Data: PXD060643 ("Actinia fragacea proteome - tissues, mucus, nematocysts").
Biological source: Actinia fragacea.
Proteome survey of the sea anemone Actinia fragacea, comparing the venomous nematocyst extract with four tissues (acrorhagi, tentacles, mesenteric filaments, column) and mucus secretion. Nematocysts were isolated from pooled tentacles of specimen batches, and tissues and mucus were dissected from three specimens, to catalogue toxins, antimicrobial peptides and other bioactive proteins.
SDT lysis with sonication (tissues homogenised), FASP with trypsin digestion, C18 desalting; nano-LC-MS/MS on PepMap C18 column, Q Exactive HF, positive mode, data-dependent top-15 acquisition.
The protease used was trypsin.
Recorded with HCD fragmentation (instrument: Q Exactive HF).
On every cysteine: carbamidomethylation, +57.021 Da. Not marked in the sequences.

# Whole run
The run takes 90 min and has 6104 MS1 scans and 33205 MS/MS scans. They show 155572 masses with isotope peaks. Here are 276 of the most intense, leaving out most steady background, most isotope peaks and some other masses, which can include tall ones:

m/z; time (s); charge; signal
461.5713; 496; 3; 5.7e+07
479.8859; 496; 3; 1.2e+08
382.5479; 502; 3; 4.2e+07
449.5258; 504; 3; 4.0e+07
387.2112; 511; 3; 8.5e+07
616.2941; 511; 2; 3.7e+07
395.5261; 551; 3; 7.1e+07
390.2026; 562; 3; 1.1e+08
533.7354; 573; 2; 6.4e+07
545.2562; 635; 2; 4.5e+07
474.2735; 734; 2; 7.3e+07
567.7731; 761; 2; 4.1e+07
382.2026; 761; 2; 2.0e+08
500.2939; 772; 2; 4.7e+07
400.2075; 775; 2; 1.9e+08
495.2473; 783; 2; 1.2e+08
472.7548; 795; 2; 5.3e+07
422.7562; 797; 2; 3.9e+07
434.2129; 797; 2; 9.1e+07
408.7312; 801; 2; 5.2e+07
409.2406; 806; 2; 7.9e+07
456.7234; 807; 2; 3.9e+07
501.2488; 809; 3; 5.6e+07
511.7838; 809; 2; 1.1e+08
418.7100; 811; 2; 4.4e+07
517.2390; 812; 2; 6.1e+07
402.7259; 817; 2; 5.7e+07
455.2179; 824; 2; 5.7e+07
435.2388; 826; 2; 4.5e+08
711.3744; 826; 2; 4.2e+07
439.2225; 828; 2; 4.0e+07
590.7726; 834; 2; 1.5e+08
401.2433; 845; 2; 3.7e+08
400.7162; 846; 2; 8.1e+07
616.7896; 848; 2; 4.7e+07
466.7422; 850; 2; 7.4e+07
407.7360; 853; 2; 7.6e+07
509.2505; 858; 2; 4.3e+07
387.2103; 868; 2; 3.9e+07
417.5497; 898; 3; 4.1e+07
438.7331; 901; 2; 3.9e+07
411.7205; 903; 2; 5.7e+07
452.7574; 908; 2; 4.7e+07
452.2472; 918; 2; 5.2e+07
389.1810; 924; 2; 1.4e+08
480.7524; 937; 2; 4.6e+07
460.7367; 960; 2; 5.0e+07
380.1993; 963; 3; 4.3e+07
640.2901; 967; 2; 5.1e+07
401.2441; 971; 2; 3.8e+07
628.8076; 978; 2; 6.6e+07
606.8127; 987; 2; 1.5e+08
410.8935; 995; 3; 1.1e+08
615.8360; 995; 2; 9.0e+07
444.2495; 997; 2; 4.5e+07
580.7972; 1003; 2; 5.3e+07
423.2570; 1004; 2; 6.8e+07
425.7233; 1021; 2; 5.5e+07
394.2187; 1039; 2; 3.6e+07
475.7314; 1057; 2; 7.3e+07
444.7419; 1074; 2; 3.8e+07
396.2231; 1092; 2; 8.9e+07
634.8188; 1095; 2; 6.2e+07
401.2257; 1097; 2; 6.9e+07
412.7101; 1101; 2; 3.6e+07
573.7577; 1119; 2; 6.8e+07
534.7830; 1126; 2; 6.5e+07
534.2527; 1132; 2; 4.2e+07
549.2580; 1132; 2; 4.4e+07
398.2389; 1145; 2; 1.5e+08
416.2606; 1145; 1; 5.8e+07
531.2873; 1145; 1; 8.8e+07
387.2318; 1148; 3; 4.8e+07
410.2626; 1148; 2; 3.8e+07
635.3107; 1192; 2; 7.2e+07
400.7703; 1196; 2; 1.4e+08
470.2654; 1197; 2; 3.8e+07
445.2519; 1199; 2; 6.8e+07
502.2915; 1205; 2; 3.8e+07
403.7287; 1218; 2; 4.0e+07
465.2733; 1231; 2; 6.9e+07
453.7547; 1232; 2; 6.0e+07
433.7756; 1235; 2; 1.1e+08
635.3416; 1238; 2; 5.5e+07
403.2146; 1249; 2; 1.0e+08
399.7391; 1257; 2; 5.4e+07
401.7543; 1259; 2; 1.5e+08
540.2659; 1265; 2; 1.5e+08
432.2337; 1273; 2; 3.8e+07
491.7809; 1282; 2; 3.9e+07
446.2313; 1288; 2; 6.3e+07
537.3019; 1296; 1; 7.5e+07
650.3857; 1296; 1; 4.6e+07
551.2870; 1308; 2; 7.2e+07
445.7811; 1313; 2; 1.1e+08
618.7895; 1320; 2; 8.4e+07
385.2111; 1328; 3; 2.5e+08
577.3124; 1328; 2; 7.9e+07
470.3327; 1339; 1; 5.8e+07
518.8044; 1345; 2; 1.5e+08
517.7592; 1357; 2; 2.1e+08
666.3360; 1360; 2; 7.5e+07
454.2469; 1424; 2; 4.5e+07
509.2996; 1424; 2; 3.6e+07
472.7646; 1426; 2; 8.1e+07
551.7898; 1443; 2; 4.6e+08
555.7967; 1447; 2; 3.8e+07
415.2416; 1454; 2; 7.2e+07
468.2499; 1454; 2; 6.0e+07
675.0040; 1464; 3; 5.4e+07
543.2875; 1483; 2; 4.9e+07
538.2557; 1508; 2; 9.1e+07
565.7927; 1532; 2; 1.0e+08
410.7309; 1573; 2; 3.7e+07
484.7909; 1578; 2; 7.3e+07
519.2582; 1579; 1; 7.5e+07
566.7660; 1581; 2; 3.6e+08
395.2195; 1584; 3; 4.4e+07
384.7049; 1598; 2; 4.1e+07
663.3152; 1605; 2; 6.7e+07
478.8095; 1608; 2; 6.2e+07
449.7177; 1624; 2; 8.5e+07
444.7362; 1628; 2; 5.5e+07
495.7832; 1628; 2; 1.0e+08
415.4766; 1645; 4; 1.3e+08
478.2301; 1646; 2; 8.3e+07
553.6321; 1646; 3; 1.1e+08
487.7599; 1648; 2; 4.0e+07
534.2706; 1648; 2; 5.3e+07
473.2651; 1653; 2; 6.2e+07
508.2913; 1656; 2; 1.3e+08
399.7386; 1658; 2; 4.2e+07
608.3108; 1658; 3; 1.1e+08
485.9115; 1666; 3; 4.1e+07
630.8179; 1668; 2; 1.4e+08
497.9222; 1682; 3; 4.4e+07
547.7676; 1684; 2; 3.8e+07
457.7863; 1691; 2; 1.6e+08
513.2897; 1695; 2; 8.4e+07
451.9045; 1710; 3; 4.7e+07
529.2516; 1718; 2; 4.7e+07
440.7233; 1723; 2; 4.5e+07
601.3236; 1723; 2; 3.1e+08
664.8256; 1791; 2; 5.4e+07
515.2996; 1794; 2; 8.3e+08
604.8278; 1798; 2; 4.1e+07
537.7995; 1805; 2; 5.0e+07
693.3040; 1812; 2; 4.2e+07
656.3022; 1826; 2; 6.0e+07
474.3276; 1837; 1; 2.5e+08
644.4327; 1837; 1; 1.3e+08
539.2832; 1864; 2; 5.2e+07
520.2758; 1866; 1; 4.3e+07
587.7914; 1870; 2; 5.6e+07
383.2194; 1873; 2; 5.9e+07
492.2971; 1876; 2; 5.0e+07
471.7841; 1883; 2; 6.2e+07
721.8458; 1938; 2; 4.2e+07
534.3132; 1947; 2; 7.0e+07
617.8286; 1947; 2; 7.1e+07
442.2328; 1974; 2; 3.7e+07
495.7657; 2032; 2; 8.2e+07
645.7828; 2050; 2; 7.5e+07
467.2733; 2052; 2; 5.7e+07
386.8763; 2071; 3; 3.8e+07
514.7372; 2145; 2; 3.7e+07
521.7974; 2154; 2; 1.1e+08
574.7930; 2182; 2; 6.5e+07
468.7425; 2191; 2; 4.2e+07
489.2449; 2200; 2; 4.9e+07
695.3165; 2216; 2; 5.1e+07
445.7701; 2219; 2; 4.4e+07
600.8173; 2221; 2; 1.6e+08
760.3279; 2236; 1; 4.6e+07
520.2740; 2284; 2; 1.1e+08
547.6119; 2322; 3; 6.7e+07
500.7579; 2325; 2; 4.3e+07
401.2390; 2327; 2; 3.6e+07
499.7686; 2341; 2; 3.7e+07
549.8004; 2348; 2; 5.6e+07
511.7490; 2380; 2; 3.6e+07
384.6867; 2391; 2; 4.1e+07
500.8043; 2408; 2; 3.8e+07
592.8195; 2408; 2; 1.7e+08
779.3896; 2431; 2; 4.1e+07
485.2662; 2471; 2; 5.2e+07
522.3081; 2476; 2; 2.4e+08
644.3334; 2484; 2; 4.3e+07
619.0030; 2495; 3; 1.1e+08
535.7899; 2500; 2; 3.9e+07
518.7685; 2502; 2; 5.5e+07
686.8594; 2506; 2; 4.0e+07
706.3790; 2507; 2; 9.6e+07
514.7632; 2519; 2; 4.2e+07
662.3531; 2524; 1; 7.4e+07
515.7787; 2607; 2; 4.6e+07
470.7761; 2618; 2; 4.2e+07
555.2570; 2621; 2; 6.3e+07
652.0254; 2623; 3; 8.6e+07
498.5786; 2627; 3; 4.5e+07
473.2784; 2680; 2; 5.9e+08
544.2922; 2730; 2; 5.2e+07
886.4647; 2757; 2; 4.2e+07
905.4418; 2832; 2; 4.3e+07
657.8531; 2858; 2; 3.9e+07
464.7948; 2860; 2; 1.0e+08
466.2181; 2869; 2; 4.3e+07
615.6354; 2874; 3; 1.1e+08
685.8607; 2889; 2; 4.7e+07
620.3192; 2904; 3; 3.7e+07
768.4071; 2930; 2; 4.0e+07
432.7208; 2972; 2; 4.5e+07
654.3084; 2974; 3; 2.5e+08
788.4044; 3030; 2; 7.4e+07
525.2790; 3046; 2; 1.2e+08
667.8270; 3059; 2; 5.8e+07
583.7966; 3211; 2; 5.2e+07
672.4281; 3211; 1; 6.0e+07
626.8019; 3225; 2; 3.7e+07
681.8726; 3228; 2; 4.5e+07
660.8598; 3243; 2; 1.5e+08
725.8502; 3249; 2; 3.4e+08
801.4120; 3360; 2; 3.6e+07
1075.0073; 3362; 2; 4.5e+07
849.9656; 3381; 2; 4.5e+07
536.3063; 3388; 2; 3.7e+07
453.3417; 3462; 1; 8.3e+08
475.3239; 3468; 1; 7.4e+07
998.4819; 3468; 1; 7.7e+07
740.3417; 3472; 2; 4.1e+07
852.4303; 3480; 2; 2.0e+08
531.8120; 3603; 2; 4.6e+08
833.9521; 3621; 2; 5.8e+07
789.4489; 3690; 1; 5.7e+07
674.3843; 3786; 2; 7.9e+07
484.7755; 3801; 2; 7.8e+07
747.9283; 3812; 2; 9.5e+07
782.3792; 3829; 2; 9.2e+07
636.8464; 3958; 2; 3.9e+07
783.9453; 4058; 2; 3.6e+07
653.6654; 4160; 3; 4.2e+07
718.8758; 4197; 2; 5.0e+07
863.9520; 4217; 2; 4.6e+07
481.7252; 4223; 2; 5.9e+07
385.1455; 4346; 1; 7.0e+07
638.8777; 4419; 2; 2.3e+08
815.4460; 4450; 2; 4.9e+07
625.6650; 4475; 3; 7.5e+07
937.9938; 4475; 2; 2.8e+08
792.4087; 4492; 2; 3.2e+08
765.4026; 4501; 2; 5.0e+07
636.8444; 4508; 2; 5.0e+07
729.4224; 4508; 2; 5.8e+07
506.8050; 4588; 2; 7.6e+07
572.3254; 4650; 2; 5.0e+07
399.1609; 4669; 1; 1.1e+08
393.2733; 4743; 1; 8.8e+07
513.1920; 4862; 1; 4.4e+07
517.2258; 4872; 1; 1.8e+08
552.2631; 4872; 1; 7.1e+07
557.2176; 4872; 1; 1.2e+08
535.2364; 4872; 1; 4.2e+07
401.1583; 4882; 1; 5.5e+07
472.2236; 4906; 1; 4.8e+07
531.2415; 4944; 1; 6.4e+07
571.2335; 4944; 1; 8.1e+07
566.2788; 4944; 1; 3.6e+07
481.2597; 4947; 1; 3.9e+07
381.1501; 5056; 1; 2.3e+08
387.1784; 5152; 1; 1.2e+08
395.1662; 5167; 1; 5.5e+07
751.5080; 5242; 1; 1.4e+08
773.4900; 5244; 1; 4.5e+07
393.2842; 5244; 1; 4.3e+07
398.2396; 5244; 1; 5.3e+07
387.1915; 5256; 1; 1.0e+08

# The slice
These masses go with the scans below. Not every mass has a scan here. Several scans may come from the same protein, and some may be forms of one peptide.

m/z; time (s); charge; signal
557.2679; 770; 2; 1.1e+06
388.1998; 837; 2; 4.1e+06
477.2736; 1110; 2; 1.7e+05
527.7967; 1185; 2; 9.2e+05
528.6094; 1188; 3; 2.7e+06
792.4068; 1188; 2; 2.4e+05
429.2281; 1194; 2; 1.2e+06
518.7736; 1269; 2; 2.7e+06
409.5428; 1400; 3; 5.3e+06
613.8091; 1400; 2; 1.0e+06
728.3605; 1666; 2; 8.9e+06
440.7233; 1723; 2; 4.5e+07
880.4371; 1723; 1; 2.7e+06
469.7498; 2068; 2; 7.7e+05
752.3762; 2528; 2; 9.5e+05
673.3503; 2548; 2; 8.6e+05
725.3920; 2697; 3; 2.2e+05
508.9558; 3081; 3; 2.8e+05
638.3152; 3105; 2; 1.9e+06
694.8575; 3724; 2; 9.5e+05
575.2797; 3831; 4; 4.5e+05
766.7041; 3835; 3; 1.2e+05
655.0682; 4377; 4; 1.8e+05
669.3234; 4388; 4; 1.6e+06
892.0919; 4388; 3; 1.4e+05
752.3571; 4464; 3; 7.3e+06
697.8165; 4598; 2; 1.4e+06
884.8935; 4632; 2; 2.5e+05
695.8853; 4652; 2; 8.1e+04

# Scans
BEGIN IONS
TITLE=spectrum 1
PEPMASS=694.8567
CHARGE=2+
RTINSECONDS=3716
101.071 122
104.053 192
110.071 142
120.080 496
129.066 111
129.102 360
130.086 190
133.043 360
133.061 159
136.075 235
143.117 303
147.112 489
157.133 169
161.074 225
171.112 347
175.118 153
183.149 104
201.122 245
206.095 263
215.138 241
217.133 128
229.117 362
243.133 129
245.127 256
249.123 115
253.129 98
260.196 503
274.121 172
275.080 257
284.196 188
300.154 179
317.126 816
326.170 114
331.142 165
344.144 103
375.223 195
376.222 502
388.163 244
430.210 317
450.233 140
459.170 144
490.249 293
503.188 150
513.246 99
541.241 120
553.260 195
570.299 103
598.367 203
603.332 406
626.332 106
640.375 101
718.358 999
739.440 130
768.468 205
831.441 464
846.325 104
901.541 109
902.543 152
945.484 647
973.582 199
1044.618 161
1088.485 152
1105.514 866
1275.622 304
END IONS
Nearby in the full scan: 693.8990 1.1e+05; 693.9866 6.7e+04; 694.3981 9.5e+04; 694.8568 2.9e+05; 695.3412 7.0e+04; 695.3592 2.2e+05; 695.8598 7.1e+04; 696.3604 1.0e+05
Leading candidate: LGICNIDLDDLK
Confidence in the match: confident, 99%
Other contenders: none close
What each peak is:
  147.112 y1+
  260.196 y2+
  375.223 y3+
  490.249 y4+
  603.332 y5+
  718.358 y6+
  831.441 y7+
  945.484 y8+
  1105.514 y9+
  553.260 y9++
  1275.622 y11+
  171.112 b2+
  284.196 b3+
  129.102 y1-H2O+
  130.086 y1-NH3+
  1088.485 y9-NH3+
  541.241 b5-NH3+
  143.117 a2+
  201.122 internal ID-CO
  229.117 internal ID
  274.121 internal IC
  275.080 internal CN
  331.142 internal GIC
  344.144 internal DLD
  388.163 internal ICN
  459.170 internal DLDD
  503.188 internal CNID
  133.043 immonium C(cam)

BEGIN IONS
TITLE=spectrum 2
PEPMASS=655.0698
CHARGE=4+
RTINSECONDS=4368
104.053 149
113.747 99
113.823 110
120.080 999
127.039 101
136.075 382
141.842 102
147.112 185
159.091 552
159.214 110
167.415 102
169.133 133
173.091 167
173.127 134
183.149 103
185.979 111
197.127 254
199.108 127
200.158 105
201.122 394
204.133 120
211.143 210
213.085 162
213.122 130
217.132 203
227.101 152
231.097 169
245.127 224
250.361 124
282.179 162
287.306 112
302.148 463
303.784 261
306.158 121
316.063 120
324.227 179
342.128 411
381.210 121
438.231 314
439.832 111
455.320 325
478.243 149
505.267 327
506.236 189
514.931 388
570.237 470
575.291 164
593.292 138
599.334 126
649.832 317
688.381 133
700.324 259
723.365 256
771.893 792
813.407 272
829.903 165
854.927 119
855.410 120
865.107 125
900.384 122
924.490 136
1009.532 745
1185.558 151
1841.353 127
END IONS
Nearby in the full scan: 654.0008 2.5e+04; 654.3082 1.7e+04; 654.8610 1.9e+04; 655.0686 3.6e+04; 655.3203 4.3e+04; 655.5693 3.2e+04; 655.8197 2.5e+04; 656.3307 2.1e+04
Leading candidate: ATFWPEDIDPFLCTHVIHSFGK
Confidence in the match: confident, 98%
Other contenders: none close
What each peak is:
  147.112 y1+
  204.133 y2+
  438.231 y4+
  575.291 y5+
  688.381 y6+
  924.490 y8+
  593.292 y10++
  649.832 y11++
  723.365 y12++
  771.893 y13++
  514.931 y13+++
  173.091 b2+
  506.236 b4+
  302.148 b3-H2O+
  478.243 a4+
  342.128 internal PED
  570.237 internal PEDID
  120.080 immonium F
  159.091 immonium W

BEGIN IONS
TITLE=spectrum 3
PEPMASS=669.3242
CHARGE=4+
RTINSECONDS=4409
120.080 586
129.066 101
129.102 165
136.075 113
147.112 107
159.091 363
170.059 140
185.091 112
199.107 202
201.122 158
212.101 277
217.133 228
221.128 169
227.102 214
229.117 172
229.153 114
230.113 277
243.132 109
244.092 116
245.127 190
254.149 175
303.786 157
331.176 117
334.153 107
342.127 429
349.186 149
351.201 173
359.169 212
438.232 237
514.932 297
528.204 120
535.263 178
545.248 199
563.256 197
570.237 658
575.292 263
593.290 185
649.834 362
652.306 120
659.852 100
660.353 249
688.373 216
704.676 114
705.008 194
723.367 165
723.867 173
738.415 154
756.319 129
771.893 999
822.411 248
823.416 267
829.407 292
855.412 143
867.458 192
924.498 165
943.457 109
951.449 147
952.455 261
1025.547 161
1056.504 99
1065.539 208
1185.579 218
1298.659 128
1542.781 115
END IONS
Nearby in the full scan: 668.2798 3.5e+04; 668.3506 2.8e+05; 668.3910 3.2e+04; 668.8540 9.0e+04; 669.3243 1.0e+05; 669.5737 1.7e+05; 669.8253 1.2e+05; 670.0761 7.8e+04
Against scan 2, the neutral mass is about 57.02 Da heavier. Shared peaks include that scan's y5+, y6+, y8+, y10++, y11++, y12++, y13++ and y13+++. Moved by the same mass: scan 2's b2+ to 230.113 (b3+ here), b4+ to 563.256 (b5+ here).
Leading candidate: GATFWPEDIDPFLCTHVIHSFGK
Confidence in the match: confident, 99%
Other contenders: none close
What each peak is:
  147.112 y1+
  351.201 y3+
  438.232 y4+
  575.292 y5+
  688.373 y6+
  924.498 y8+
  1025.547 y9+
  1185.579 y10+
  593.290 y10++
  1298.659 y11+
  649.834 y11++
  723.367 y12++
  1542.781 y13+
  771.893 y13++
  514.932 y13+++
  829.407 y14++
  943.457 y16++
  1056.504 y18++
  704.676 y18+++
  129.066 b2+
  230.113 b3+
  563.256 b5+
  129.102 y1-H2O+
  212.101 b3-H2O+
  359.169 b4-H2O+
  545.248 b5-H2O+
  535.263 a5+
  199.107 internal PE-CO
  201.122 internal DI-CO
  217.133 internal PF-CO
  227.102 internal PE
  229.117 internal DI
  245.127 internal PF
  334.153 internal FW
  342.127 internal PED
  528.204 internal WPED
  570.237 internal PEDID
  120.080 immonium F
  159.091 immonium W
  705.008 y18+++ 13C
  723.867 y12++ 13C

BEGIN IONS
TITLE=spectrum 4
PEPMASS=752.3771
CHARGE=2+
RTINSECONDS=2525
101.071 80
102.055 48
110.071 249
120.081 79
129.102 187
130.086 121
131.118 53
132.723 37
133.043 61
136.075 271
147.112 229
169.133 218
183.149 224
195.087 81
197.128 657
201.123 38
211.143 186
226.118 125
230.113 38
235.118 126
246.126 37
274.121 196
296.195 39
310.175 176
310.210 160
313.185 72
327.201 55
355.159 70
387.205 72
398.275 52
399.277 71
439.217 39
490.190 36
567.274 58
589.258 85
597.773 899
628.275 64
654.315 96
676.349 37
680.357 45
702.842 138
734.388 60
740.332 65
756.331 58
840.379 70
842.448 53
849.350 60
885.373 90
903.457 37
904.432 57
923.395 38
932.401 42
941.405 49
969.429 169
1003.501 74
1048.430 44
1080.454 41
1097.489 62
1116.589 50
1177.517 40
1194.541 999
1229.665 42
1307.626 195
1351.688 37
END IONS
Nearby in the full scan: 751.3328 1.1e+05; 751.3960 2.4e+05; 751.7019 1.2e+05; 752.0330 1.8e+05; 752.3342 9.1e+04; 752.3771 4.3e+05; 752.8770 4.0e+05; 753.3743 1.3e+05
Leading candidate: VPLPQECLQEYK
Confidence in the match: confident, 99%
Other contenders: none close
What each peak is:
  147.112 y1+
  310.175 y2+
  439.217 y3+
  567.274 y4+
  680.357 y5+
  969.429 y7+
  1097.489 y8+
  1194.541 y9+
  597.773 y9++
  1307.626 y10+
  654.315 y10++
  702.842 y11++
  197.128 b2+
  310.210 b3+
  129.102 y1-H2O+
  130.086 y1-NH3+
  1080.454 y8-NH3+
  1177.517 y9-NH3+
  589.258 y9-NH3++
  169.133 a2+
  183.149 internal PL-CO
  211.143 internal PL
  226.118 internal PQ
  246.126 internal CL-CO
  274.121 internal CL
  355.159 internal PQE
  628.275 internal PQECL
  756.331 internal PQECLQ
  101.071 immonium Q
  102.055 immonium E
  133.043 immonium C(cam)
  136.075 immonium Y

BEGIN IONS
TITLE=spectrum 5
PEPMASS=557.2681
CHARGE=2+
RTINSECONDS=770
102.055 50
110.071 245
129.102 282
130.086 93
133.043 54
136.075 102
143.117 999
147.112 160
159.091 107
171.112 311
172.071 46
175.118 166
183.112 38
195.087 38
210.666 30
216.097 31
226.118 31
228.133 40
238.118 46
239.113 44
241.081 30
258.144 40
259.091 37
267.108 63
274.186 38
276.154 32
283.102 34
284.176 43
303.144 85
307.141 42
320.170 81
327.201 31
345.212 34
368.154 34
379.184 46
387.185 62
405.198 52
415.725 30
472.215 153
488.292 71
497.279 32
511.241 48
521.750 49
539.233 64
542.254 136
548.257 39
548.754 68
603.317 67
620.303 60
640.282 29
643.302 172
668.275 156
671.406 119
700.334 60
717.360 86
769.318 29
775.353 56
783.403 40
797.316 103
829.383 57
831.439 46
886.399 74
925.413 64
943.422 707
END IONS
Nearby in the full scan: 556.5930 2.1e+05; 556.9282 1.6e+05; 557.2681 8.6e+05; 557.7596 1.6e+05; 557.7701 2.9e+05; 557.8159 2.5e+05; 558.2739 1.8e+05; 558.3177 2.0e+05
Leading candidate: AVGGWTHEEK
Confidence in the match: confident, 99%
Other contenders: none close
What each peak is:
  147.112 y1+
  276.154 y2+
  405.198 y3+
  542.254 y4+
  643.302 y5+
  829.383 y6+
  886.399 y7+
  943.422 y8+
  472.215 y8++
  521.750 y9++
  171.112 b2+
  228.133 b3+
  129.102 y1-H2O+
  130.086 y1-NH3+
  258.144 y2-H2O+
  387.185 y3-H2O+
  925.413 y8-H2O+
  143.117 a2+
  548.257 precursor-H2O++
  548.754 precursor-NH3++
  239.113 internal TH
  241.081 internal EE-H2O
  259.091 internal EE
  267.108 internal HE
  368.154 internal THE
  102.055 immonium E
  110.071 immonium H
  159.091 immonium W

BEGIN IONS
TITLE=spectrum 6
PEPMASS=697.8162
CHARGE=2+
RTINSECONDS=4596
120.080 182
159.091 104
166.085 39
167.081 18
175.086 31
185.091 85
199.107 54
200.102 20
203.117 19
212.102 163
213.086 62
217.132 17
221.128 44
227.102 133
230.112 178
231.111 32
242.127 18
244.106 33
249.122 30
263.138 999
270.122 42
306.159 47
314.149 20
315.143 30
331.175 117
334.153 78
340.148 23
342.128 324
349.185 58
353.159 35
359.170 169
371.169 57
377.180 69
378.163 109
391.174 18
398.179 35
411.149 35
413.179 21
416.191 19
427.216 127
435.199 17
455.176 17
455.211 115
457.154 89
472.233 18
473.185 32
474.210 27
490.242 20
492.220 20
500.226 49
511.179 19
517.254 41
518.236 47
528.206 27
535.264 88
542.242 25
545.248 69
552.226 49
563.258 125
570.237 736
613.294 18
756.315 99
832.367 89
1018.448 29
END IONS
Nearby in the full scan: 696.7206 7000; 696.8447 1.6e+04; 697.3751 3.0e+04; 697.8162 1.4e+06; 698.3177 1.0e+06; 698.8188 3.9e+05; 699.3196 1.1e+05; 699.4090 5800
Relative to scan 3, this peptide measures about 1279.65 Da lighter. Recurring here: that scan's b3+ and b5+. Shifted by that mass: that scan's y13+ to 263.138 (y2+ here).
Leading candidate: GATFWPEDIDPF
Confidence in the match: confident, 99%
Other contenders: none close
What each peak is:
  166.085 y1+
  263.138 y2+
  378.163 y3+
  832.367 y7+
  1018.448 y8+
  230.112 b3+
  377.180 b4+
  563.258 b5+
  212.102 b3-H2O+
  359.170 b4-H2O+
  545.248 b5-H2O+
  349.185 a4+
  535.264 a5+
  185.091 internal DP-CO
  199.107 internal PE-CO
  213.086 internal DP
  221.128 internal TF-CO
  227.102 internal PE
  231.111 internal TF-H2O
  249.122 internal TF
  306.159 internal FW-CO
  334.153 internal FW
  342.128 internal PED
  413.179 internal WPE
  435.199 internal TFW
  455.211 internal PEDI
  473.185 internal EDID
  528.206 internal WPED
  570.237 internal PEDID
  120.080 immonium F
  159.091 immonium W

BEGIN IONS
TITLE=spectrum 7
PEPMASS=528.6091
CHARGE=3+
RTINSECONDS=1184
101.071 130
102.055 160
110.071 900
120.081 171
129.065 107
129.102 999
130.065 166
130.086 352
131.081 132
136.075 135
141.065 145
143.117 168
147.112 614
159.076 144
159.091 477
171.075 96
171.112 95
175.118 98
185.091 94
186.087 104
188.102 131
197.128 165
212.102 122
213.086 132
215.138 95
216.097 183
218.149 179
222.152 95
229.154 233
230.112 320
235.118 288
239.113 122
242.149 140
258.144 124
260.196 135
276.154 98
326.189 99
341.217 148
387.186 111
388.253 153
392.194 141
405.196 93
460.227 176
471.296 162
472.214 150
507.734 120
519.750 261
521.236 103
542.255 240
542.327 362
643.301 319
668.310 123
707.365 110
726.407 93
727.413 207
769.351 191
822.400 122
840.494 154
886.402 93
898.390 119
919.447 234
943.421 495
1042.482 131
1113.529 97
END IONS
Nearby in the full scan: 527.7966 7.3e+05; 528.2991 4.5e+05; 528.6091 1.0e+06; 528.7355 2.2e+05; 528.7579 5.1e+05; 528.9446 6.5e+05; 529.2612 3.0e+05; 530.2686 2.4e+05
Relative to scan 5, this peptide measures about 470.28 Da heavier. Shared peaks include scan 5's y1+, y2+, y3+, y4+, y5+, y7+, y8+ and y8++.
Leading candidate: KTQIAVGGWTHEEK
Confidence in the match: confident, 99%
Other contenders: none close
What each peak is:
  147.112 y1+
  276.154 y2+
  405.196 y3+
  542.255 y4+
  643.301 y5+
  886.402 y7+
  943.421 y8+
  472.214 y8++
  1042.482 y9+
  1113.529 y10+
  542.327 b5+
  129.102 y1-H2O+
  130.086 y1-NH3+
  258.144 y2-H2O+
  387.186 y3-H2O+
  341.217 internal IAVG
  101.071 immonium Q
  102.055 immonium E
  110.071 immonium H
  159.091 immonium W

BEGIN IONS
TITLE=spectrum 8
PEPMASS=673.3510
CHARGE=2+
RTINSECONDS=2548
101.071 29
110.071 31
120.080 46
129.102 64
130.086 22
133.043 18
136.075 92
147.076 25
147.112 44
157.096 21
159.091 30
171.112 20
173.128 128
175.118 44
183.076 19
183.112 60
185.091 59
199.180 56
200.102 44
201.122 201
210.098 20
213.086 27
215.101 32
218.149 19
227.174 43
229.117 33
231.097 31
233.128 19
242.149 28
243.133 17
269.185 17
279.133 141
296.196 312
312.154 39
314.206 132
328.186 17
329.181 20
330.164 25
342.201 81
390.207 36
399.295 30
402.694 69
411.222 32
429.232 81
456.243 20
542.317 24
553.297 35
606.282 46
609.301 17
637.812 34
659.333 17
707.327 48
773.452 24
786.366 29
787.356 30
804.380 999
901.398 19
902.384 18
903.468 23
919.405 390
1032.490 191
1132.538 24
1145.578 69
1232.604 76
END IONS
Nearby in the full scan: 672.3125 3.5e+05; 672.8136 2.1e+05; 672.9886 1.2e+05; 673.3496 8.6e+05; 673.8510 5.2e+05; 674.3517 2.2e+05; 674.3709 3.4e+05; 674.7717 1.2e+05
Leading candidate: ISLLDPTSESQR
Confidence in the match: confident, 99%
Other contenders: none close
What each peak is:
  175.118 y1+
  390.207 y3+
  606.282 y5+
  707.327 y6+
  804.380 y7+
  402.694 y7++
  919.405 y8+
  1032.490 y9+
  1145.578 y10+
  1232.604 y11+
  201.122 b2+
  314.206 b3+
  542.317 b5+
  786.366 y7-H2O+
  787.356 y7-NH3+
  901.398 y8-H2O+
  902.384 y8-NH3+
  183.112 b2-H2O+
  296.196 b3-H2O+
  173.128 a2+
  185.091 internal DP-CO
  199.180 internal LL-CO
  213.086 internal DP
  227.174 internal LL
  229.117 internal LD
  342.201 internal LLD
  429.232 internal SLLD
  101.071 immonium Q

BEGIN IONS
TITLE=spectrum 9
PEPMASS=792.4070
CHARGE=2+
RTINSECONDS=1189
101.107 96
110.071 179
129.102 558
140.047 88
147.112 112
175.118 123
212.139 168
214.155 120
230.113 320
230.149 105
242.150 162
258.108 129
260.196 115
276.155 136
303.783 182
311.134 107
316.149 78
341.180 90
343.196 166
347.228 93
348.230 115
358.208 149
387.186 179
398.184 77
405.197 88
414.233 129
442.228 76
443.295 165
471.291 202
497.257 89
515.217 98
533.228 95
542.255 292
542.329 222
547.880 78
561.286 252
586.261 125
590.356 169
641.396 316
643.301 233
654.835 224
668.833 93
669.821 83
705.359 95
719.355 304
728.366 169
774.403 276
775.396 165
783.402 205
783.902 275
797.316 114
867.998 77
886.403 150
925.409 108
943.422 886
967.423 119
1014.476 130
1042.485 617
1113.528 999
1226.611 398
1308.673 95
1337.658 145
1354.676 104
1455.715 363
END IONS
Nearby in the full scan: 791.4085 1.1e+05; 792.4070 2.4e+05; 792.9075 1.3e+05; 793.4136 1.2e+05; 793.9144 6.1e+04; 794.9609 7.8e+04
The same neutral mass as scan 7, at another charge and at about the same time. Recurring here: that scan's y2+, y3+, y4+, y5+, y7+, y8+, y9+ and y10+.
Leading candidate: KTQIAVGGWTHEEK
Confidence in the match: confident, 99%
Other contenders: none close
What each peak is:
  147.112 y1+
  276.155 y2+
  405.197 y3+
  542.255 y4+
  643.301 y5+
  886.403 y7+
  943.422 y8+
  1042.485 y9+
  1113.528 y10+
  1226.611 y11+
  1354.676 y12+
  1455.715 y13+
  728.366 y13++
  230.149 b2+
  358.208 b3+
  471.291 b4+
  542.329 b5+
  641.396 b6+
  1308.673 b12+
  654.835 b12++
  719.355 b13++
  129.102 y1-H2O+
  387.186 y3-H2O+
  925.409 y8-H2O+
  668.833 y12-H2O++
  212.139 b2-H2O+
  341.180 b3-NH3+
  101.107 a1+
  443.295 a4+
  783.402 precursor-H2O++
  783.902 precursor-NH3++
  214.155 internal QI-CO
  230.113 internal TQ
  242.150 internal QI
  343.196 internal TQI
  414.233 internal TQIA
  110.071 immonium H

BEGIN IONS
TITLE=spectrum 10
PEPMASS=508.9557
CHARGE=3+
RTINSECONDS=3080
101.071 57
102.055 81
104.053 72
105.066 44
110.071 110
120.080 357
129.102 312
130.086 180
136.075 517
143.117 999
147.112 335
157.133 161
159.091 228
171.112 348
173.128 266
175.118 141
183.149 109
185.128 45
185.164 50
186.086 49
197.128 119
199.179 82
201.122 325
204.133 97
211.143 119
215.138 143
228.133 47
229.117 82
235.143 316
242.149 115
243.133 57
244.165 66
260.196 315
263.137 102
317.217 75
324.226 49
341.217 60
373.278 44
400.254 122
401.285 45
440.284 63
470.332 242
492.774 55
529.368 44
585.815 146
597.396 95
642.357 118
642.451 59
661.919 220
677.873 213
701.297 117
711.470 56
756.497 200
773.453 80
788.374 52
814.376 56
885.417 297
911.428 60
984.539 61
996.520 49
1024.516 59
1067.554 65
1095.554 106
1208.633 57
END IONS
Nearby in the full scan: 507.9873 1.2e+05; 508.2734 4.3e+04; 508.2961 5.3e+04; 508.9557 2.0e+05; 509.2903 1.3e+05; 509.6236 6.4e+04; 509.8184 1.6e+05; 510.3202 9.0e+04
Leading candidate: GLALWNERDPILK
Confidence in the match: confident, 99%
Other contenders: none close
What each peak is:
  147.112 y1+
  260.196 y2+
  373.278 y3+
  470.332 y4+
  984.539 y8+
  492.774 y8++
  585.815 y9++
  642.357 y10++
  677.873 y11++
  171.112 b2+
  242.149 b3+
  129.102 y1-H2O+
  130.086 y1-NH3+
  143.117 a2+
  324.226 internal PIL
  102.055 immonium E
  159.091 immonium W

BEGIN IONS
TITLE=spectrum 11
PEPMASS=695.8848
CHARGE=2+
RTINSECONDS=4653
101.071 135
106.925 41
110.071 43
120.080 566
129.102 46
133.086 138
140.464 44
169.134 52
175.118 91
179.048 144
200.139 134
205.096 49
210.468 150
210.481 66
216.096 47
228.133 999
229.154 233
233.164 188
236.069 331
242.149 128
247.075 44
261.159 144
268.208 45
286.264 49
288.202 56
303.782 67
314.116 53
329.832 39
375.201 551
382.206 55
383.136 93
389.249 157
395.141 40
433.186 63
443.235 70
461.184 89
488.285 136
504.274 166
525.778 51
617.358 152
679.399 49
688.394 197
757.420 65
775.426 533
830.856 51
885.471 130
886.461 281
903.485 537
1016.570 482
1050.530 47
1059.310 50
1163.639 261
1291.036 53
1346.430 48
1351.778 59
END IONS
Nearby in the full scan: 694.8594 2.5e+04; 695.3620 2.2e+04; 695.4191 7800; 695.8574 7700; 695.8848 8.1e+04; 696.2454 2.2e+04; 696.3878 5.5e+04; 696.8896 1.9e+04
Leading candidate: (+43.01)-AIFIQSAIDTLR
Confidence in the match: fairly confident, 90%
Other contenders: none close
What each peak is:
  175.118 y1+
  288.202 y2+
  389.249 y3+
  504.274 y4+
  617.358 y5+
  688.394 y6+
  775.426 y7+
  903.485 y8+
  1016.570 y9+
  1163.639 y10+
  228.133 b2+
  375.201 b3+
  488.285 b4+
  757.420 y7-H2O+
  885.471 y8-H2O+
  886.461 y8-NH3+
  200.139 a2+
  216.096 internal QS
  233.164 internal IF-CO
  242.149 internal IQ
  261.159 internal IF
  101.071 immonium Q
  120.080 immonium F

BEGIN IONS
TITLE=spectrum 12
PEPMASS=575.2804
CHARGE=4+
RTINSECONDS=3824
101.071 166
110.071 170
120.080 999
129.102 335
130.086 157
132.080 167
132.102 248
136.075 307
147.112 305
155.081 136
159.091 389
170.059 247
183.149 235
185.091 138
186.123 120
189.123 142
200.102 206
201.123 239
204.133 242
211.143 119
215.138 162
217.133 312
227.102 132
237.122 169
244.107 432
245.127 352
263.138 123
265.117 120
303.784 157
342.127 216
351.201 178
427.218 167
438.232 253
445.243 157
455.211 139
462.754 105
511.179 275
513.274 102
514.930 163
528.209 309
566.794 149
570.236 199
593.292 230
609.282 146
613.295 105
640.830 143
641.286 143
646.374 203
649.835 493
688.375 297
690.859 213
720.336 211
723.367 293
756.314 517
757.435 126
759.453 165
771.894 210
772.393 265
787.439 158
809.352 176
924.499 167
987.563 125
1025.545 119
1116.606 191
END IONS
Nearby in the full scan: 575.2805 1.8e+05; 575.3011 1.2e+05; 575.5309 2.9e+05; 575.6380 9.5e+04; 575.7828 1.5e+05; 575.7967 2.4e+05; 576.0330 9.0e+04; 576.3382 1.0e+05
Against scan 2, the neutral mass is about 319.16 Da lighter. Recurring here: that scan's y4+, y6+, y8+, y10++, y11++, y12++, y13++ and y13+++.
Leading candidate: WPEDIDPFLCTHVIHSFGK
Confidence in the match: confident, 99%
Other contenders: none close
What each peak is:
  147.112 y1+
  204.133 y2+
  351.201 y3+
  438.232 y4+
  688.375 y6+
  787.439 y7+
  924.499 y8+
  462.754 y8++
  1025.545 y9+
  513.274 y9++
  593.292 y10++
  649.835 y11++
  723.367 y12++
  771.894 y13++
  514.930 y13+++
  528.209 b4+
  641.286 b5+
  756.314 b6+
  129.102 y1-H2O+
  130.086 y1-NH3+
  186.123 y2-H2O+
  640.830 y11-H2O++
  613.295 a5+
  217.133 internal PF-CO
  227.102 internal PE
  245.127 internal PF
  342.127 internal PED
  455.211 internal PEDI
  570.236 internal PEDID
  110.071 immonium H
  120.080 immonium F
  159.091 immonium W
  772.393 y13++ 13C

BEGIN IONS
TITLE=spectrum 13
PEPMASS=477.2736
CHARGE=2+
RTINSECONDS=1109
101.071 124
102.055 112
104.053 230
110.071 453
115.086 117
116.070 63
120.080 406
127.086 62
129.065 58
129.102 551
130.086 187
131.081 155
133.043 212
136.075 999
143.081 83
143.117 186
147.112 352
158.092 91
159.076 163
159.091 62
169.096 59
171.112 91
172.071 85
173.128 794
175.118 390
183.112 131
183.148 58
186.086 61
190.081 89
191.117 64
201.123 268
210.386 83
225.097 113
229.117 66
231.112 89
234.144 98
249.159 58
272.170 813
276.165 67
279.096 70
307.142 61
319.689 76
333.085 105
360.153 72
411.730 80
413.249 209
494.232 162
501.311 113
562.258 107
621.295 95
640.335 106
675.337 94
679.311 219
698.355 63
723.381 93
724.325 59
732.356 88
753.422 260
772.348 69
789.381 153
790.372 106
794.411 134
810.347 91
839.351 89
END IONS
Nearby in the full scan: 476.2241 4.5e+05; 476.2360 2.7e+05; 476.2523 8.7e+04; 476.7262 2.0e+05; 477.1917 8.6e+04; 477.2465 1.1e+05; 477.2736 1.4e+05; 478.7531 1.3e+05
Leading candidate: TVIRSSYK
Confidence in the match: doubtful, 20%
Other contenders: SIIEHLNK, doubtful, 15%; none of these, leaning, 65%
More than one sequence is compatible with the scan.
What each peak is under the best match:
  147.112 y1+
  640.335 y5+
  753.422 y6+
  201.123 b2+
  129.102 y1-H2O+
  130.086 y1-NH3+
  183.112 b2-H2O+
  173.128 a2+
  494.232 internal RSSY
  136.075 immonium Y

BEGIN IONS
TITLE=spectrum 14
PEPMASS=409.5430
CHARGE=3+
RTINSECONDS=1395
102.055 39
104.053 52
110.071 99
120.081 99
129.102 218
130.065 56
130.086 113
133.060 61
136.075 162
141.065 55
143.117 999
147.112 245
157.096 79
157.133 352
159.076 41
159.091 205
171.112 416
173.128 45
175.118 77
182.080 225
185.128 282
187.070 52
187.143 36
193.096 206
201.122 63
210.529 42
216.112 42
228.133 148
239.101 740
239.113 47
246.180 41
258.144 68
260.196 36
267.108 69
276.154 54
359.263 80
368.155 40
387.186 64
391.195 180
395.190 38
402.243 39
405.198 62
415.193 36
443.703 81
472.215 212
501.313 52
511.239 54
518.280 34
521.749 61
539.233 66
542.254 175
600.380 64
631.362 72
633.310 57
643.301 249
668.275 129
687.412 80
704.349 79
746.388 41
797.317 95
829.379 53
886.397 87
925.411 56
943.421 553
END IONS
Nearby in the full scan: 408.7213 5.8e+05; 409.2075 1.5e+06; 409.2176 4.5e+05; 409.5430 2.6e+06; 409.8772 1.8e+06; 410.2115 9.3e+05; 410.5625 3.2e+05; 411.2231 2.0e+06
Against scan 5, the neutral mass is about 113.09 Da heavier. Shared peaks include scan 5's y3+, y4+, y5+, y6+, y7+, y8+, y8++ and y9++.
Leading candidate: IAVGGWTHEEK
Confidence in the match: confident, 99%
Other contenders: none close
What each peak is:
  147.112 y1+
  276.154 y2+
  405.198 y3+
  542.254 y4+
  643.301 y5+
  829.379 y6+
  415.193 y6++
  886.397 y7+
  443.703 y7++
  943.421 y8+
  472.215 y8++
  521.749 y9++
  185.128 b2+
  129.102 y1-H2O+
  130.086 y1-NH3+
  258.144 y2-H2O+
  387.186 y3-H2O+
  925.411 y8-H2O+
  157.133 a2+
  228.133 internal AVG
  368.155 internal THE
  102.055 immonium E
  110.071 immonium H
  159.091 immonium W

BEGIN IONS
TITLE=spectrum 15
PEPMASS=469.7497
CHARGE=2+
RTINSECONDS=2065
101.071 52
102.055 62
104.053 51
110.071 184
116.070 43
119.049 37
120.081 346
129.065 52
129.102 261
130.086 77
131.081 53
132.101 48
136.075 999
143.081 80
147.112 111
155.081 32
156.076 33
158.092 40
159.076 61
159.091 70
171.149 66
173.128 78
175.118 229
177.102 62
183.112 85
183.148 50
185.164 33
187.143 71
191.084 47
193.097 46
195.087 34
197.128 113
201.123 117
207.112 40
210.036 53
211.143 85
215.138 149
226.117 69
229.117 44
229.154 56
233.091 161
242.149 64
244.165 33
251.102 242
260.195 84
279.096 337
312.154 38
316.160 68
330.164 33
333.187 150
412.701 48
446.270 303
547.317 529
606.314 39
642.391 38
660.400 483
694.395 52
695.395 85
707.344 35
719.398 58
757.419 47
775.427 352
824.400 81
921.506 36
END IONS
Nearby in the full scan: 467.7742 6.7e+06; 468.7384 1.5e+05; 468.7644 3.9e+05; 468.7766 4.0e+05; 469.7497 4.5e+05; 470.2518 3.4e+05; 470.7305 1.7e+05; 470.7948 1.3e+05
Leading candidate: YDLTISAR
Confidence in the match: confident, 99%
Other contenders: none close
What each peak is:
  175.118 y1+
  333.187 y3+
  446.270 y4+
  547.317 y5+
  660.400 y6+
  775.427 y7+
  279.096 b2+
  606.314 b5+
  158.092 y1-NH3+
  316.160 y3-NH3+
  642.391 y6-H2O+
  757.419 y7-H2O+
  251.102 a2+
  131.081 internal SA-CO
  159.076 internal SA
  173.128 internal IS-CO
  183.112 internal IS-H2O
  187.143 internal LT-CO
  197.128 internal LT-H2O
  201.123 internal IS
  215.138 internal LT
  229.117 internal DL
  312.154 internal DLT-H2O
  330.164 internal DLT
  136.075 immonium Y

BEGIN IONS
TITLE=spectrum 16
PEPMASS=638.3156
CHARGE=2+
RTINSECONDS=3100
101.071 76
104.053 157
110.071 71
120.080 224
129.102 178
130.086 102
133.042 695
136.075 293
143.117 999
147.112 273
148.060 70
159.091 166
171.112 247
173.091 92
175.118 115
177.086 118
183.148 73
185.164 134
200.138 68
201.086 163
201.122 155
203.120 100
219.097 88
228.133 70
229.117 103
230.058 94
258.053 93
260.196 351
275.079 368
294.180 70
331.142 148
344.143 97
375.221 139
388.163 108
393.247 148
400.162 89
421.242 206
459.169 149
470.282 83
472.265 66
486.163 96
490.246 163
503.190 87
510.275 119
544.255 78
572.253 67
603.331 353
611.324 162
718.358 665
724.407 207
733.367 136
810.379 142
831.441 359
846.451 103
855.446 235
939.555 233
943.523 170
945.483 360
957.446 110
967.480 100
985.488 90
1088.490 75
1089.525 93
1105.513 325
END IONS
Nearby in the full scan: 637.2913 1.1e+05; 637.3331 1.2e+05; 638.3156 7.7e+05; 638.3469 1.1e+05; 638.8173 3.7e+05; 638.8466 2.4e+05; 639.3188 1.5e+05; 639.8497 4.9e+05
Relative to scan 1, the neutral mass is about 113.08 Da lighter. Recurring here: scan 1's y2+, y3+, y4+, y5+, y6+, y7+, y8+ and y9+. Shifted by that mass: scan 1's b3+ to 171.112 (b2+ here).
Leading candidate: GICNIDLDDLK
Confidence in the match: confident, 99%
Other contenders: none close
What each peak is:
  147.112 y1+
  260.196 y2+
  375.221 y3+
  490.246 y4+
  603.331 y5+
  718.358 y6+
  831.441 y7+
  945.483 y8+
  1105.513 y9+
  171.112 b2+
  331.142 b3+
  129.102 y1-H2O+
  130.086 y1-NH3+
  1088.490 y9-NH3+
  544.255 y9-H2O++
  143.117 a2+
  200.138 internal NI-CO
  201.122 internal ID-CO
  228.133 internal NI
  229.117 internal ID
  275.079 internal CN
  344.143 internal DLD
  388.163 internal ICN
  459.169 internal DLDD
  503.190 internal CNID
  133.042 immonium C(cam)

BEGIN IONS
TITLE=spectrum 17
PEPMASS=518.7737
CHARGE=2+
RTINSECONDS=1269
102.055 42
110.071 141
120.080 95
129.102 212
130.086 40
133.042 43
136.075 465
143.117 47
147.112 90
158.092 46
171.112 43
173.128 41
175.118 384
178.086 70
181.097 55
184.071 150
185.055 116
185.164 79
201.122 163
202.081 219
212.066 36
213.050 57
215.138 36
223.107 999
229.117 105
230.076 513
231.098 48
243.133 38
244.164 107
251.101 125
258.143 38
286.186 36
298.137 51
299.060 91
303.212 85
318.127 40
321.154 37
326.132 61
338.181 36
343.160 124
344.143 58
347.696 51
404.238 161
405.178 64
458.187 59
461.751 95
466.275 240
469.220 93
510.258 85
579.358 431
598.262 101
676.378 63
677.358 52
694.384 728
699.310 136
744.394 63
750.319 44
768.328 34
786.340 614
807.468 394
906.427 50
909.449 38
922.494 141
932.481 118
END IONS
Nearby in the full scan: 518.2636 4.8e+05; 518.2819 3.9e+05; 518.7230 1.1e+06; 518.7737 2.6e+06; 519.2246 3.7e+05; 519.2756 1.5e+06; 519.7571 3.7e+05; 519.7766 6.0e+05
Leading candidate: NDLDLYKR
Confidence in the match: confident, 99%
Other contenders: none close
What each peak is:
  175.118 y1+
  303.212 y2+
  466.275 y3+
  579.358 y4+
  694.384 y5+
  347.696 y5++
  807.468 y6+
  404.238 y6++
  922.494 y7+
  461.751 y7++
  230.076 b2+
  343.160 b3+
  458.187 b4+
  158.092 y1-NH3+
  286.186 y2-NH3+
  676.378 y5-H2O+
  677.358 y5-NH3+
  212.066 b2-H2O+
  213.050 b2-NH3+
  326.132 b3-NH3+
  202.081 a2+
  510.258 precursor-NH3++
  201.122 internal DL-CO
  229.117 internal DL
  344.143 internal DLD
  136.075 immonium Y

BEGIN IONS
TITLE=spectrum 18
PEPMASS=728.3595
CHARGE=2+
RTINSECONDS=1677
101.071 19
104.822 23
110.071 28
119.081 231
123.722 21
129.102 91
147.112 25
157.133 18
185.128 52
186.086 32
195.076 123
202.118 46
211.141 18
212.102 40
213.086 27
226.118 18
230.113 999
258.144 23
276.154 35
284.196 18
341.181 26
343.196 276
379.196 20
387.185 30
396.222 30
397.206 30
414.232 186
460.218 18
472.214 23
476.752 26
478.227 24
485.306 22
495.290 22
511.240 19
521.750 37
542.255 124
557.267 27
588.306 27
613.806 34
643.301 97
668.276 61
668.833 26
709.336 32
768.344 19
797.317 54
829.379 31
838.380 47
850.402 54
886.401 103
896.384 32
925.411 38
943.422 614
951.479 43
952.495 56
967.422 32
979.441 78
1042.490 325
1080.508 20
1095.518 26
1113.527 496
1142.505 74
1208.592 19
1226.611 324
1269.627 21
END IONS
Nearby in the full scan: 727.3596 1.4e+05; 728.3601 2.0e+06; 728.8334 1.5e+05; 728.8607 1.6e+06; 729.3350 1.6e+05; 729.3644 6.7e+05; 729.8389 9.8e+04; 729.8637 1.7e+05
Relative to scan 9, the neutral mass is about 128.10 Da lighter. Shared peaks include scan 9's y2+, y4+, y5+, y7+, y8+, y9+, y10+ and y11+. Moved by the same mass: that scan's b3+ to 230.113 (b2+ here), b4+ to 343.196 (b3+ here), b5+ to 414.232 (b4+ here).
Leading candidate: TQIAVGGWTHEEK
Confidence in the match: fairly confident, 90%
Other contenders: none close
What each peak is:
  147.112 y1+
  276.154 y2+
  542.255 y4+
  643.301 y5+
  829.379 y6+
  886.401 y7+
  943.422 y8+
  472.214 y8++
  1042.490 y9+
  521.750 y9++
  1113.527 y10+
  557.267 y10++
  1226.611 y11+
  613.806 y11++
  230.113 b2+
  343.196 b3+
  414.232 b4+
  129.102 y1-H2O+
  258.144 y2-H2O+
  387.185 y3-H2O+
  925.411 y8-H2O+
  1095.518 y10-H2O+
  1208.592 y11-H2O+
  668.833 y12-H2O++
  212.102 b2-H2O+
  213.086 b2-NH3+
  396.222 b4-H2O+
  397.206 b4-NH3+
  495.290 b5-H2O+
  202.118 a2+
  157.133 internal IA-CO
  185.128 internal IA
  284.196 internal IAV
  101.071 immonium Q
  110.071 immonium H

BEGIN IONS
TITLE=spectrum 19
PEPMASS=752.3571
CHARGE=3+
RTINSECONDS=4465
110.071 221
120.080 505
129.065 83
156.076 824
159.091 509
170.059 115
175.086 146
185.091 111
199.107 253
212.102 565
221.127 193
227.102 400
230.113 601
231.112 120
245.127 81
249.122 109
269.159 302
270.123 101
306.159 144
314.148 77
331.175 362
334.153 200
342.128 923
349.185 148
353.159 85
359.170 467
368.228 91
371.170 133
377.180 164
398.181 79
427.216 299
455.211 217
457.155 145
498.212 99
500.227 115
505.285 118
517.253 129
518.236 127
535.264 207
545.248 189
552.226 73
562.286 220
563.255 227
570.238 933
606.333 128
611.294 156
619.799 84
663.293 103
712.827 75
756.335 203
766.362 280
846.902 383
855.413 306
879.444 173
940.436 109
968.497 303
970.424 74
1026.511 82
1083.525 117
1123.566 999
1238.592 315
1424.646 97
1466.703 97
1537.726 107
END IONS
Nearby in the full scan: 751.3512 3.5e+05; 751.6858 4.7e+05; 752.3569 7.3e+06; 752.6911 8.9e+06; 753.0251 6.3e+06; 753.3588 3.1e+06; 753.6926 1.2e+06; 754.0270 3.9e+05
Against scan 3, the neutral mass is about 419.22 Da lighter. The peaks in common include scan 3's b2+, b3+ and b5+. Shifted by that mass: that scan's y5+ to 156.076 (y1+ here), y6+ to 269.159 (y2+ here), y8+ to 505.285 (y4+ here), y9+ to 606.333 (y5+ here), y10+ to 766.362 (y6+ here).
Leading candidate: GATFWPEDIDPFLCTHVIH
Confidence in the match: confident, 99%
Other contenders: none close
What each peak is:
  156.076 y1+
  269.159 y2+
  368.228 y3+
  505.285 y4+
  606.333 y5+
  766.362 y6+
  879.444 y7+
  1026.511 y8+
  1123.566 y9+
  562.286 y9++
  1238.592 y10+
  619.799 y10++
  1466.703 y12+
  846.902 y14++
  129.065 b2+
  230.113 b3+
  377.180 b4+
  563.255 b5+
  212.102 b3-H2O+
  359.170 b4-H2O+
  545.248 b5-H2O+
  349.185 a4+
  535.264 a5+
  199.107 internal PE-CO
  221.127 internal TF-CO
  227.102 internal PE
  231.112 internal TF-H2O
  245.127 internal PF
  249.122 internal TF
  306.159 internal FW-CO
  334.153 internal FW
  342.128 internal PED
  455.211 internal PEDI
  498.212 internal CTHV
  570.238 internal PEDID
  110.071 immonium H
  120.080 immonium F
  159.091 immonium W

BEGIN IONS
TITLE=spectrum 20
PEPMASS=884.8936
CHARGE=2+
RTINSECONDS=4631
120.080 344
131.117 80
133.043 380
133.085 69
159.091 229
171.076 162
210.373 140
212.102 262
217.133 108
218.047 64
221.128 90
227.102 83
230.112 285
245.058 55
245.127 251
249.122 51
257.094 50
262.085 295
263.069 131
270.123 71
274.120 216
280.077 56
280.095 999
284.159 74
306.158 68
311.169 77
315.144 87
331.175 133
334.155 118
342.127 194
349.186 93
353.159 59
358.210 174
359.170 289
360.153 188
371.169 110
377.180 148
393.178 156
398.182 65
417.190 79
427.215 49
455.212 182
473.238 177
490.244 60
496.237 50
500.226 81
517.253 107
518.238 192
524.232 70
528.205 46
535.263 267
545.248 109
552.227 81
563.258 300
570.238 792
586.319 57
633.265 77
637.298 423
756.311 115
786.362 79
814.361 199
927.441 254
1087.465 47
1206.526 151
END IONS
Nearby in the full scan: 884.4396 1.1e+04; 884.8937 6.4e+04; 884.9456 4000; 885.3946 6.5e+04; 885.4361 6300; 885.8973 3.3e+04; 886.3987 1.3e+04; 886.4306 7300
Relative to scan 6, the neutral mass is about 374.15 Da heavier. Recurring here: that scan's b3+, b4+ and b5+. Moved by the same mass: that scan's y2+ to 637.298 (y5+ here), y7+ to 1206.526 (y10+ here).
Leading candidate: GATFWPEDIDPFLCT
Confidence in the match: fairly confident, 90%
Other contenders: none close
What each peak is:
  280.095 y2+
  393.178 y3+
  637.298 y5+
  1206.526 y10+
  230.112 b3+
  377.180 b4+
  563.258 b5+
  262.085 y2-H2O+
  212.102 b3-H2O+
  359.170 b4-H2O+
  545.248 b5-H2O+
  349.186 a4+
  535.263 a5+
  342.127 internal PED
  358.210 internal PFL
  360.153 internal DPF
  455.212 internal PEDI
  473.238 internal IDPF
  518.238 internal PFLC
  528.205 internal WPED
  570.238 internal PEDID
  120.080 immonium F
  133.043 immonium C(cam)
  159.091 immonium W

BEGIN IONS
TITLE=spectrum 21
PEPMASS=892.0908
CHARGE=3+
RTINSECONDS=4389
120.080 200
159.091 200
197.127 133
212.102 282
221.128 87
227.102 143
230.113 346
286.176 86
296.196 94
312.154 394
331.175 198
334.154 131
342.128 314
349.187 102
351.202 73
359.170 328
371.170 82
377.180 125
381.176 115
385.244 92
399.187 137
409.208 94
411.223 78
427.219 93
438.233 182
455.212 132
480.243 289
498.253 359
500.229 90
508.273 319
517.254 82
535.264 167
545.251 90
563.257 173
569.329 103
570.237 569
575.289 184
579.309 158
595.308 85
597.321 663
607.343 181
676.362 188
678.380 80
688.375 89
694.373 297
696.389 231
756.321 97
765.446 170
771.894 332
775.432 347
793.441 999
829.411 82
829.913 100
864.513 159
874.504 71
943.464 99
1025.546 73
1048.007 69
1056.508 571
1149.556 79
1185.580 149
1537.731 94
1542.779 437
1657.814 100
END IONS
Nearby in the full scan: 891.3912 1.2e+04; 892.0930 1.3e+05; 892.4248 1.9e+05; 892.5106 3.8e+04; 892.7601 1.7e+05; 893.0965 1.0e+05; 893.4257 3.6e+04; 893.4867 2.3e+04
The same neutral mass as scan 3, at another charge and at about the same time. Recurring here: scan 3's y6+, y9+, y10+, y13+, y13++, y14++, y16++ and y18++.
Leading candidate: GATFWPEDIDPFLCTHVIHSFGK
Confidence in the match: confident, 99%
Other contenders: none close
What each peak is:
  351.202 y3+
  438.233 y4+
  575.289 y5+
  688.375 y6+
  1025.546 y9+
  1185.580 y10+
  1542.779 y13+
  771.894 y13++
  1657.814 y14+
  829.411 y14++
  943.464 y16++
  1056.508 y18++
  1149.556 y19++
  230.113 b3+
  377.180 b4+
  563.257 b5+
  1048.007 y18-NH3++
  212.102 b3-H2O+
  359.170 b4-H2O+
  545.251 b5-H2O+
  349.187 a4+
  535.264 a5+
  342.128 internal PED
  455.212 internal PEDI
  570.237 internal PEDID
  120.080 immonium F
  159.091 immonium W
  829.913 y14++ 13C

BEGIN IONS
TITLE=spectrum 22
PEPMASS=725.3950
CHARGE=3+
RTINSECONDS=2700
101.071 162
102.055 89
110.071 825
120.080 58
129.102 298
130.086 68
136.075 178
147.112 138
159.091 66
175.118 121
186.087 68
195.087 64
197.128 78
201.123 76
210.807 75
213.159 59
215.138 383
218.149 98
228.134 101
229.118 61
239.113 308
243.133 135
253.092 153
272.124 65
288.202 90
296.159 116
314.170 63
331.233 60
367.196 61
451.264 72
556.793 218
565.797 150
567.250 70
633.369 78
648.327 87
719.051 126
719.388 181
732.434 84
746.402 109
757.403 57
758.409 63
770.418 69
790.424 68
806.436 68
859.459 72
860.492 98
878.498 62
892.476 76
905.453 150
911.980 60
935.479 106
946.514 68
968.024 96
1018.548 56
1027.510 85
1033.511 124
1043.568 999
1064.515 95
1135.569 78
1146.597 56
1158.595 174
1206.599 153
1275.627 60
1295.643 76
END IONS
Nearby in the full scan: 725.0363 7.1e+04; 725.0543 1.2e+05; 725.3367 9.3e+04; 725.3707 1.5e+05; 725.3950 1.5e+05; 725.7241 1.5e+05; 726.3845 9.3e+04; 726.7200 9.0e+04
Leading candidate: KPLQEKEIAAEEEQAFLAK via the M+2 peak
Confidence in the match: fairly confident, 90%
Other contenders: none close
What each peak is:
  147.112 y1+
  218.149 y2+
  331.233 y3+
  806.436 y7+
  935.479 y8+
  1064.515 y9+
  1135.569 y10+
  1206.599 y11+
  129.102 y1-H2O+
  130.086 y1-NH3+
  201.123 y2-NH3+
  719.051 precursor-NH3+++
  101.071 immonium Q
  102.055 immonium E
  120.080 immonium F
  719.388 precursor-NH3+++ 13C

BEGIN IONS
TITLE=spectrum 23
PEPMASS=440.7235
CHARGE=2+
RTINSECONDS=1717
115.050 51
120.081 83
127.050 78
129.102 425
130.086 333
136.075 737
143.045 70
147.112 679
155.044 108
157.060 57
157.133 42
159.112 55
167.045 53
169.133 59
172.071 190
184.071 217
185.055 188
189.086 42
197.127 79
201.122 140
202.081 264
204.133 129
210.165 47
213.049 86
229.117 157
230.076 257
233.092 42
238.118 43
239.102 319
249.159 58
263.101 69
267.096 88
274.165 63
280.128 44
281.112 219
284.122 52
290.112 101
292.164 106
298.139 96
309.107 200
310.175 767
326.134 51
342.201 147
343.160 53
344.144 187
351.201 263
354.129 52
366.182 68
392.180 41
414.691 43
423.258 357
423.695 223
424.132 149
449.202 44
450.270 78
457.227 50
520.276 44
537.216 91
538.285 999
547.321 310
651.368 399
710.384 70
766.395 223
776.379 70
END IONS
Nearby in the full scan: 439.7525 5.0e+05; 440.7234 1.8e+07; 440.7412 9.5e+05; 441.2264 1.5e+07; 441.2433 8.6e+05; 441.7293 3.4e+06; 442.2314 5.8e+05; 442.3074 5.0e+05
Relative to scan 17, this peptide measures about 156.10 Da lighter. Shared peaks include scan 17's b2+ and b3+. Moved by the same mass: scan 17's y2+ to 147.112 (y1+ here), y3+ to 310.175 (y2+ here), y4+ to 423.258 (y3+ here), y5+ to 538.285 (y4+ here), y6+ to 651.368 (y5+ here).
Leading candidate: NDLDLYK
Confidence in the match: confident, 99%
Other contenders: none close
What each peak is:
  147.112 y1+
  310.175 y2+
  423.258 y3+
  538.285 y4+
  651.368 y5+
  766.395 y6+
  230.076 b2+
  343.160 b3+
  129.102 y1-H2O+
  130.086 y1-NH3+
  292.164 y2-H2O+
  520.276 y4-H2O+
  213.049 b2-NH3+
  326.134 b3-NH3+
  202.081 a2+
  201.122 internal DL-CO
  229.117 internal DL
  342.201 internal LDL
  344.144 internal DLD
  392.180 internal DLY
  457.227 internal DLDL
  136.075 immonium Y

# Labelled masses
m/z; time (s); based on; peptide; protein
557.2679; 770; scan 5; AVGGWTHEEK; Acidic mammalian chitinase-like (A0A6P8IZG9)
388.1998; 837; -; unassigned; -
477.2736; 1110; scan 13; TVIRSSYK (only a guess); -
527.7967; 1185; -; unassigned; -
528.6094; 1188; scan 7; KTQIAVGGWTHEEK; Acidic mammalian chitinase-like (A0A6P8IZG9)
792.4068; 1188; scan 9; KTQIAVGGWTHEEK; Acidic mammalian chitinase-like (A0A6P8IZG9)
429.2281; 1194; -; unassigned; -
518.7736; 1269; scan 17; NDLDLYKR; Acidic mammalian chitinase-like (A0A6P8IZG9)
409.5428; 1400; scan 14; IAVGGWTHEEK; Acidic mammalian chitinase-like (A0A6P8IZG9)
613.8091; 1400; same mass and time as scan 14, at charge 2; IAVGGWTHEEK; Acidic mammalian chitinase-like (A0A6P8IZG9)
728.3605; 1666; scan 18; TQIAVGGWTHEEK; Acidic mammalian chitinase-like (A0A6P8IZG9)
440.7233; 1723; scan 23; NDLDLYK; Acidic mammalian chitinase-like (A0A6P8IZG9)
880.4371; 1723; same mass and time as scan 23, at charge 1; NDLDLYK; Acidic mammalian chitinase-like (A0A6P8IZG9)
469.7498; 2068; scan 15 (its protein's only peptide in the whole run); YDLTISAR; Uncharacterized protein LOC116288135 isoform X1 (A0A6P8H2V5) (rests on one peptide)
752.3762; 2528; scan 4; VPLPQECLQEYK; Uncharacterized protein LOC116289893 (A0A6P8HC41)
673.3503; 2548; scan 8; ISLLDPTSESQR; Uncharacterized protein YMR196W-like isoform X1 (A0A6P8HXD4)
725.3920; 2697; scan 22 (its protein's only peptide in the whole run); KPLQEKEIAAEEEQAFLAK via the M+2 peak; Dynein light intermediate chain (A0A6P8I6Q0) (rests on one peptide)
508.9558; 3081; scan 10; GLALWNERDPILK; Uncharacterized protein YMR196W-like isoform X1 (A0A6P8HXD4)
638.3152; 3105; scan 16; GICNIDLDDLK; Uncharacterized protein LOC116289893 (A0A6P8HC41)
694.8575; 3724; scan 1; LGICNIDLDDLK; Uncharacterized protein LOC116289893 (A0A6P8HC41)
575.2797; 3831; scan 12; WPEDIDPFLCTHVIHSFGK; Acidic mammalian chitinase-like (A0A6P8IZG9)
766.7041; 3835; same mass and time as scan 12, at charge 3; WPEDIDPFLCTHVIHSFGK; Acidic mammalian chitinase-like (A0A6P8IZG9)
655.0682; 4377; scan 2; ATFWPEDIDPFLCTHVIHSFGK; Acidic mammalian chitinase-like (A0A6P8IZG9)
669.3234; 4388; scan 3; GATFWPEDIDPFLCTHVIHSFGK; Acidic mammalian chitinase-like (A0A6P8IZG9)
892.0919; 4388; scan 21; GATFWPEDIDPFLCTHVIHSFGK; Acidic mammalian chitinase-like (A0A6P8IZG9)
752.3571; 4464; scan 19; GATFWPEDIDPFLCTHVIH; Acidic mammalian chitinase-like (A0A6P8IZG9)
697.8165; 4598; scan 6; GATFWPEDIDPF; Acidic mammalian chitinase-like (A0A6P8IZG9)
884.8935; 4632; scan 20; GATFWPEDIDPFLCT; Acidic mammalian chitinase-like (A0A6P8IZG9)
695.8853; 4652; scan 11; (+43.01)-AIFIQSAIDTLR; Acidic mammalian chitinase-like (A0A6P8IZG9)

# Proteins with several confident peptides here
- Scans 1, 4 and 16: 3 peptides of Uncharacterized protein LOC116289893 (LOC116289893, A0A6P8HC41, Actinia tenebrosa). These scans cover residues 23-34 and 85-96 of its 200 residues.
- Scans 2, 3, 5, 6, 7, 9, 11, 12, 14, 17, 18, 19, 20, 21 and 23: 13 peptides of Acidic mammalian chitinase-like (LOC116305530, A0A6P8IZG9, Actinia tenebrosa). These scans cover residues 36-58, 72-79, 91-104 and 119-130 of its 757 residues.
- Scans 8 and 10: 2 peptides of Uncharacterized protein YMR196W-like isoform X1 (LOC116293963, A0A6P8HXD4, Actinia tenebrosa). These scans cover residues 123-135 and 736-747 of its 941 residues.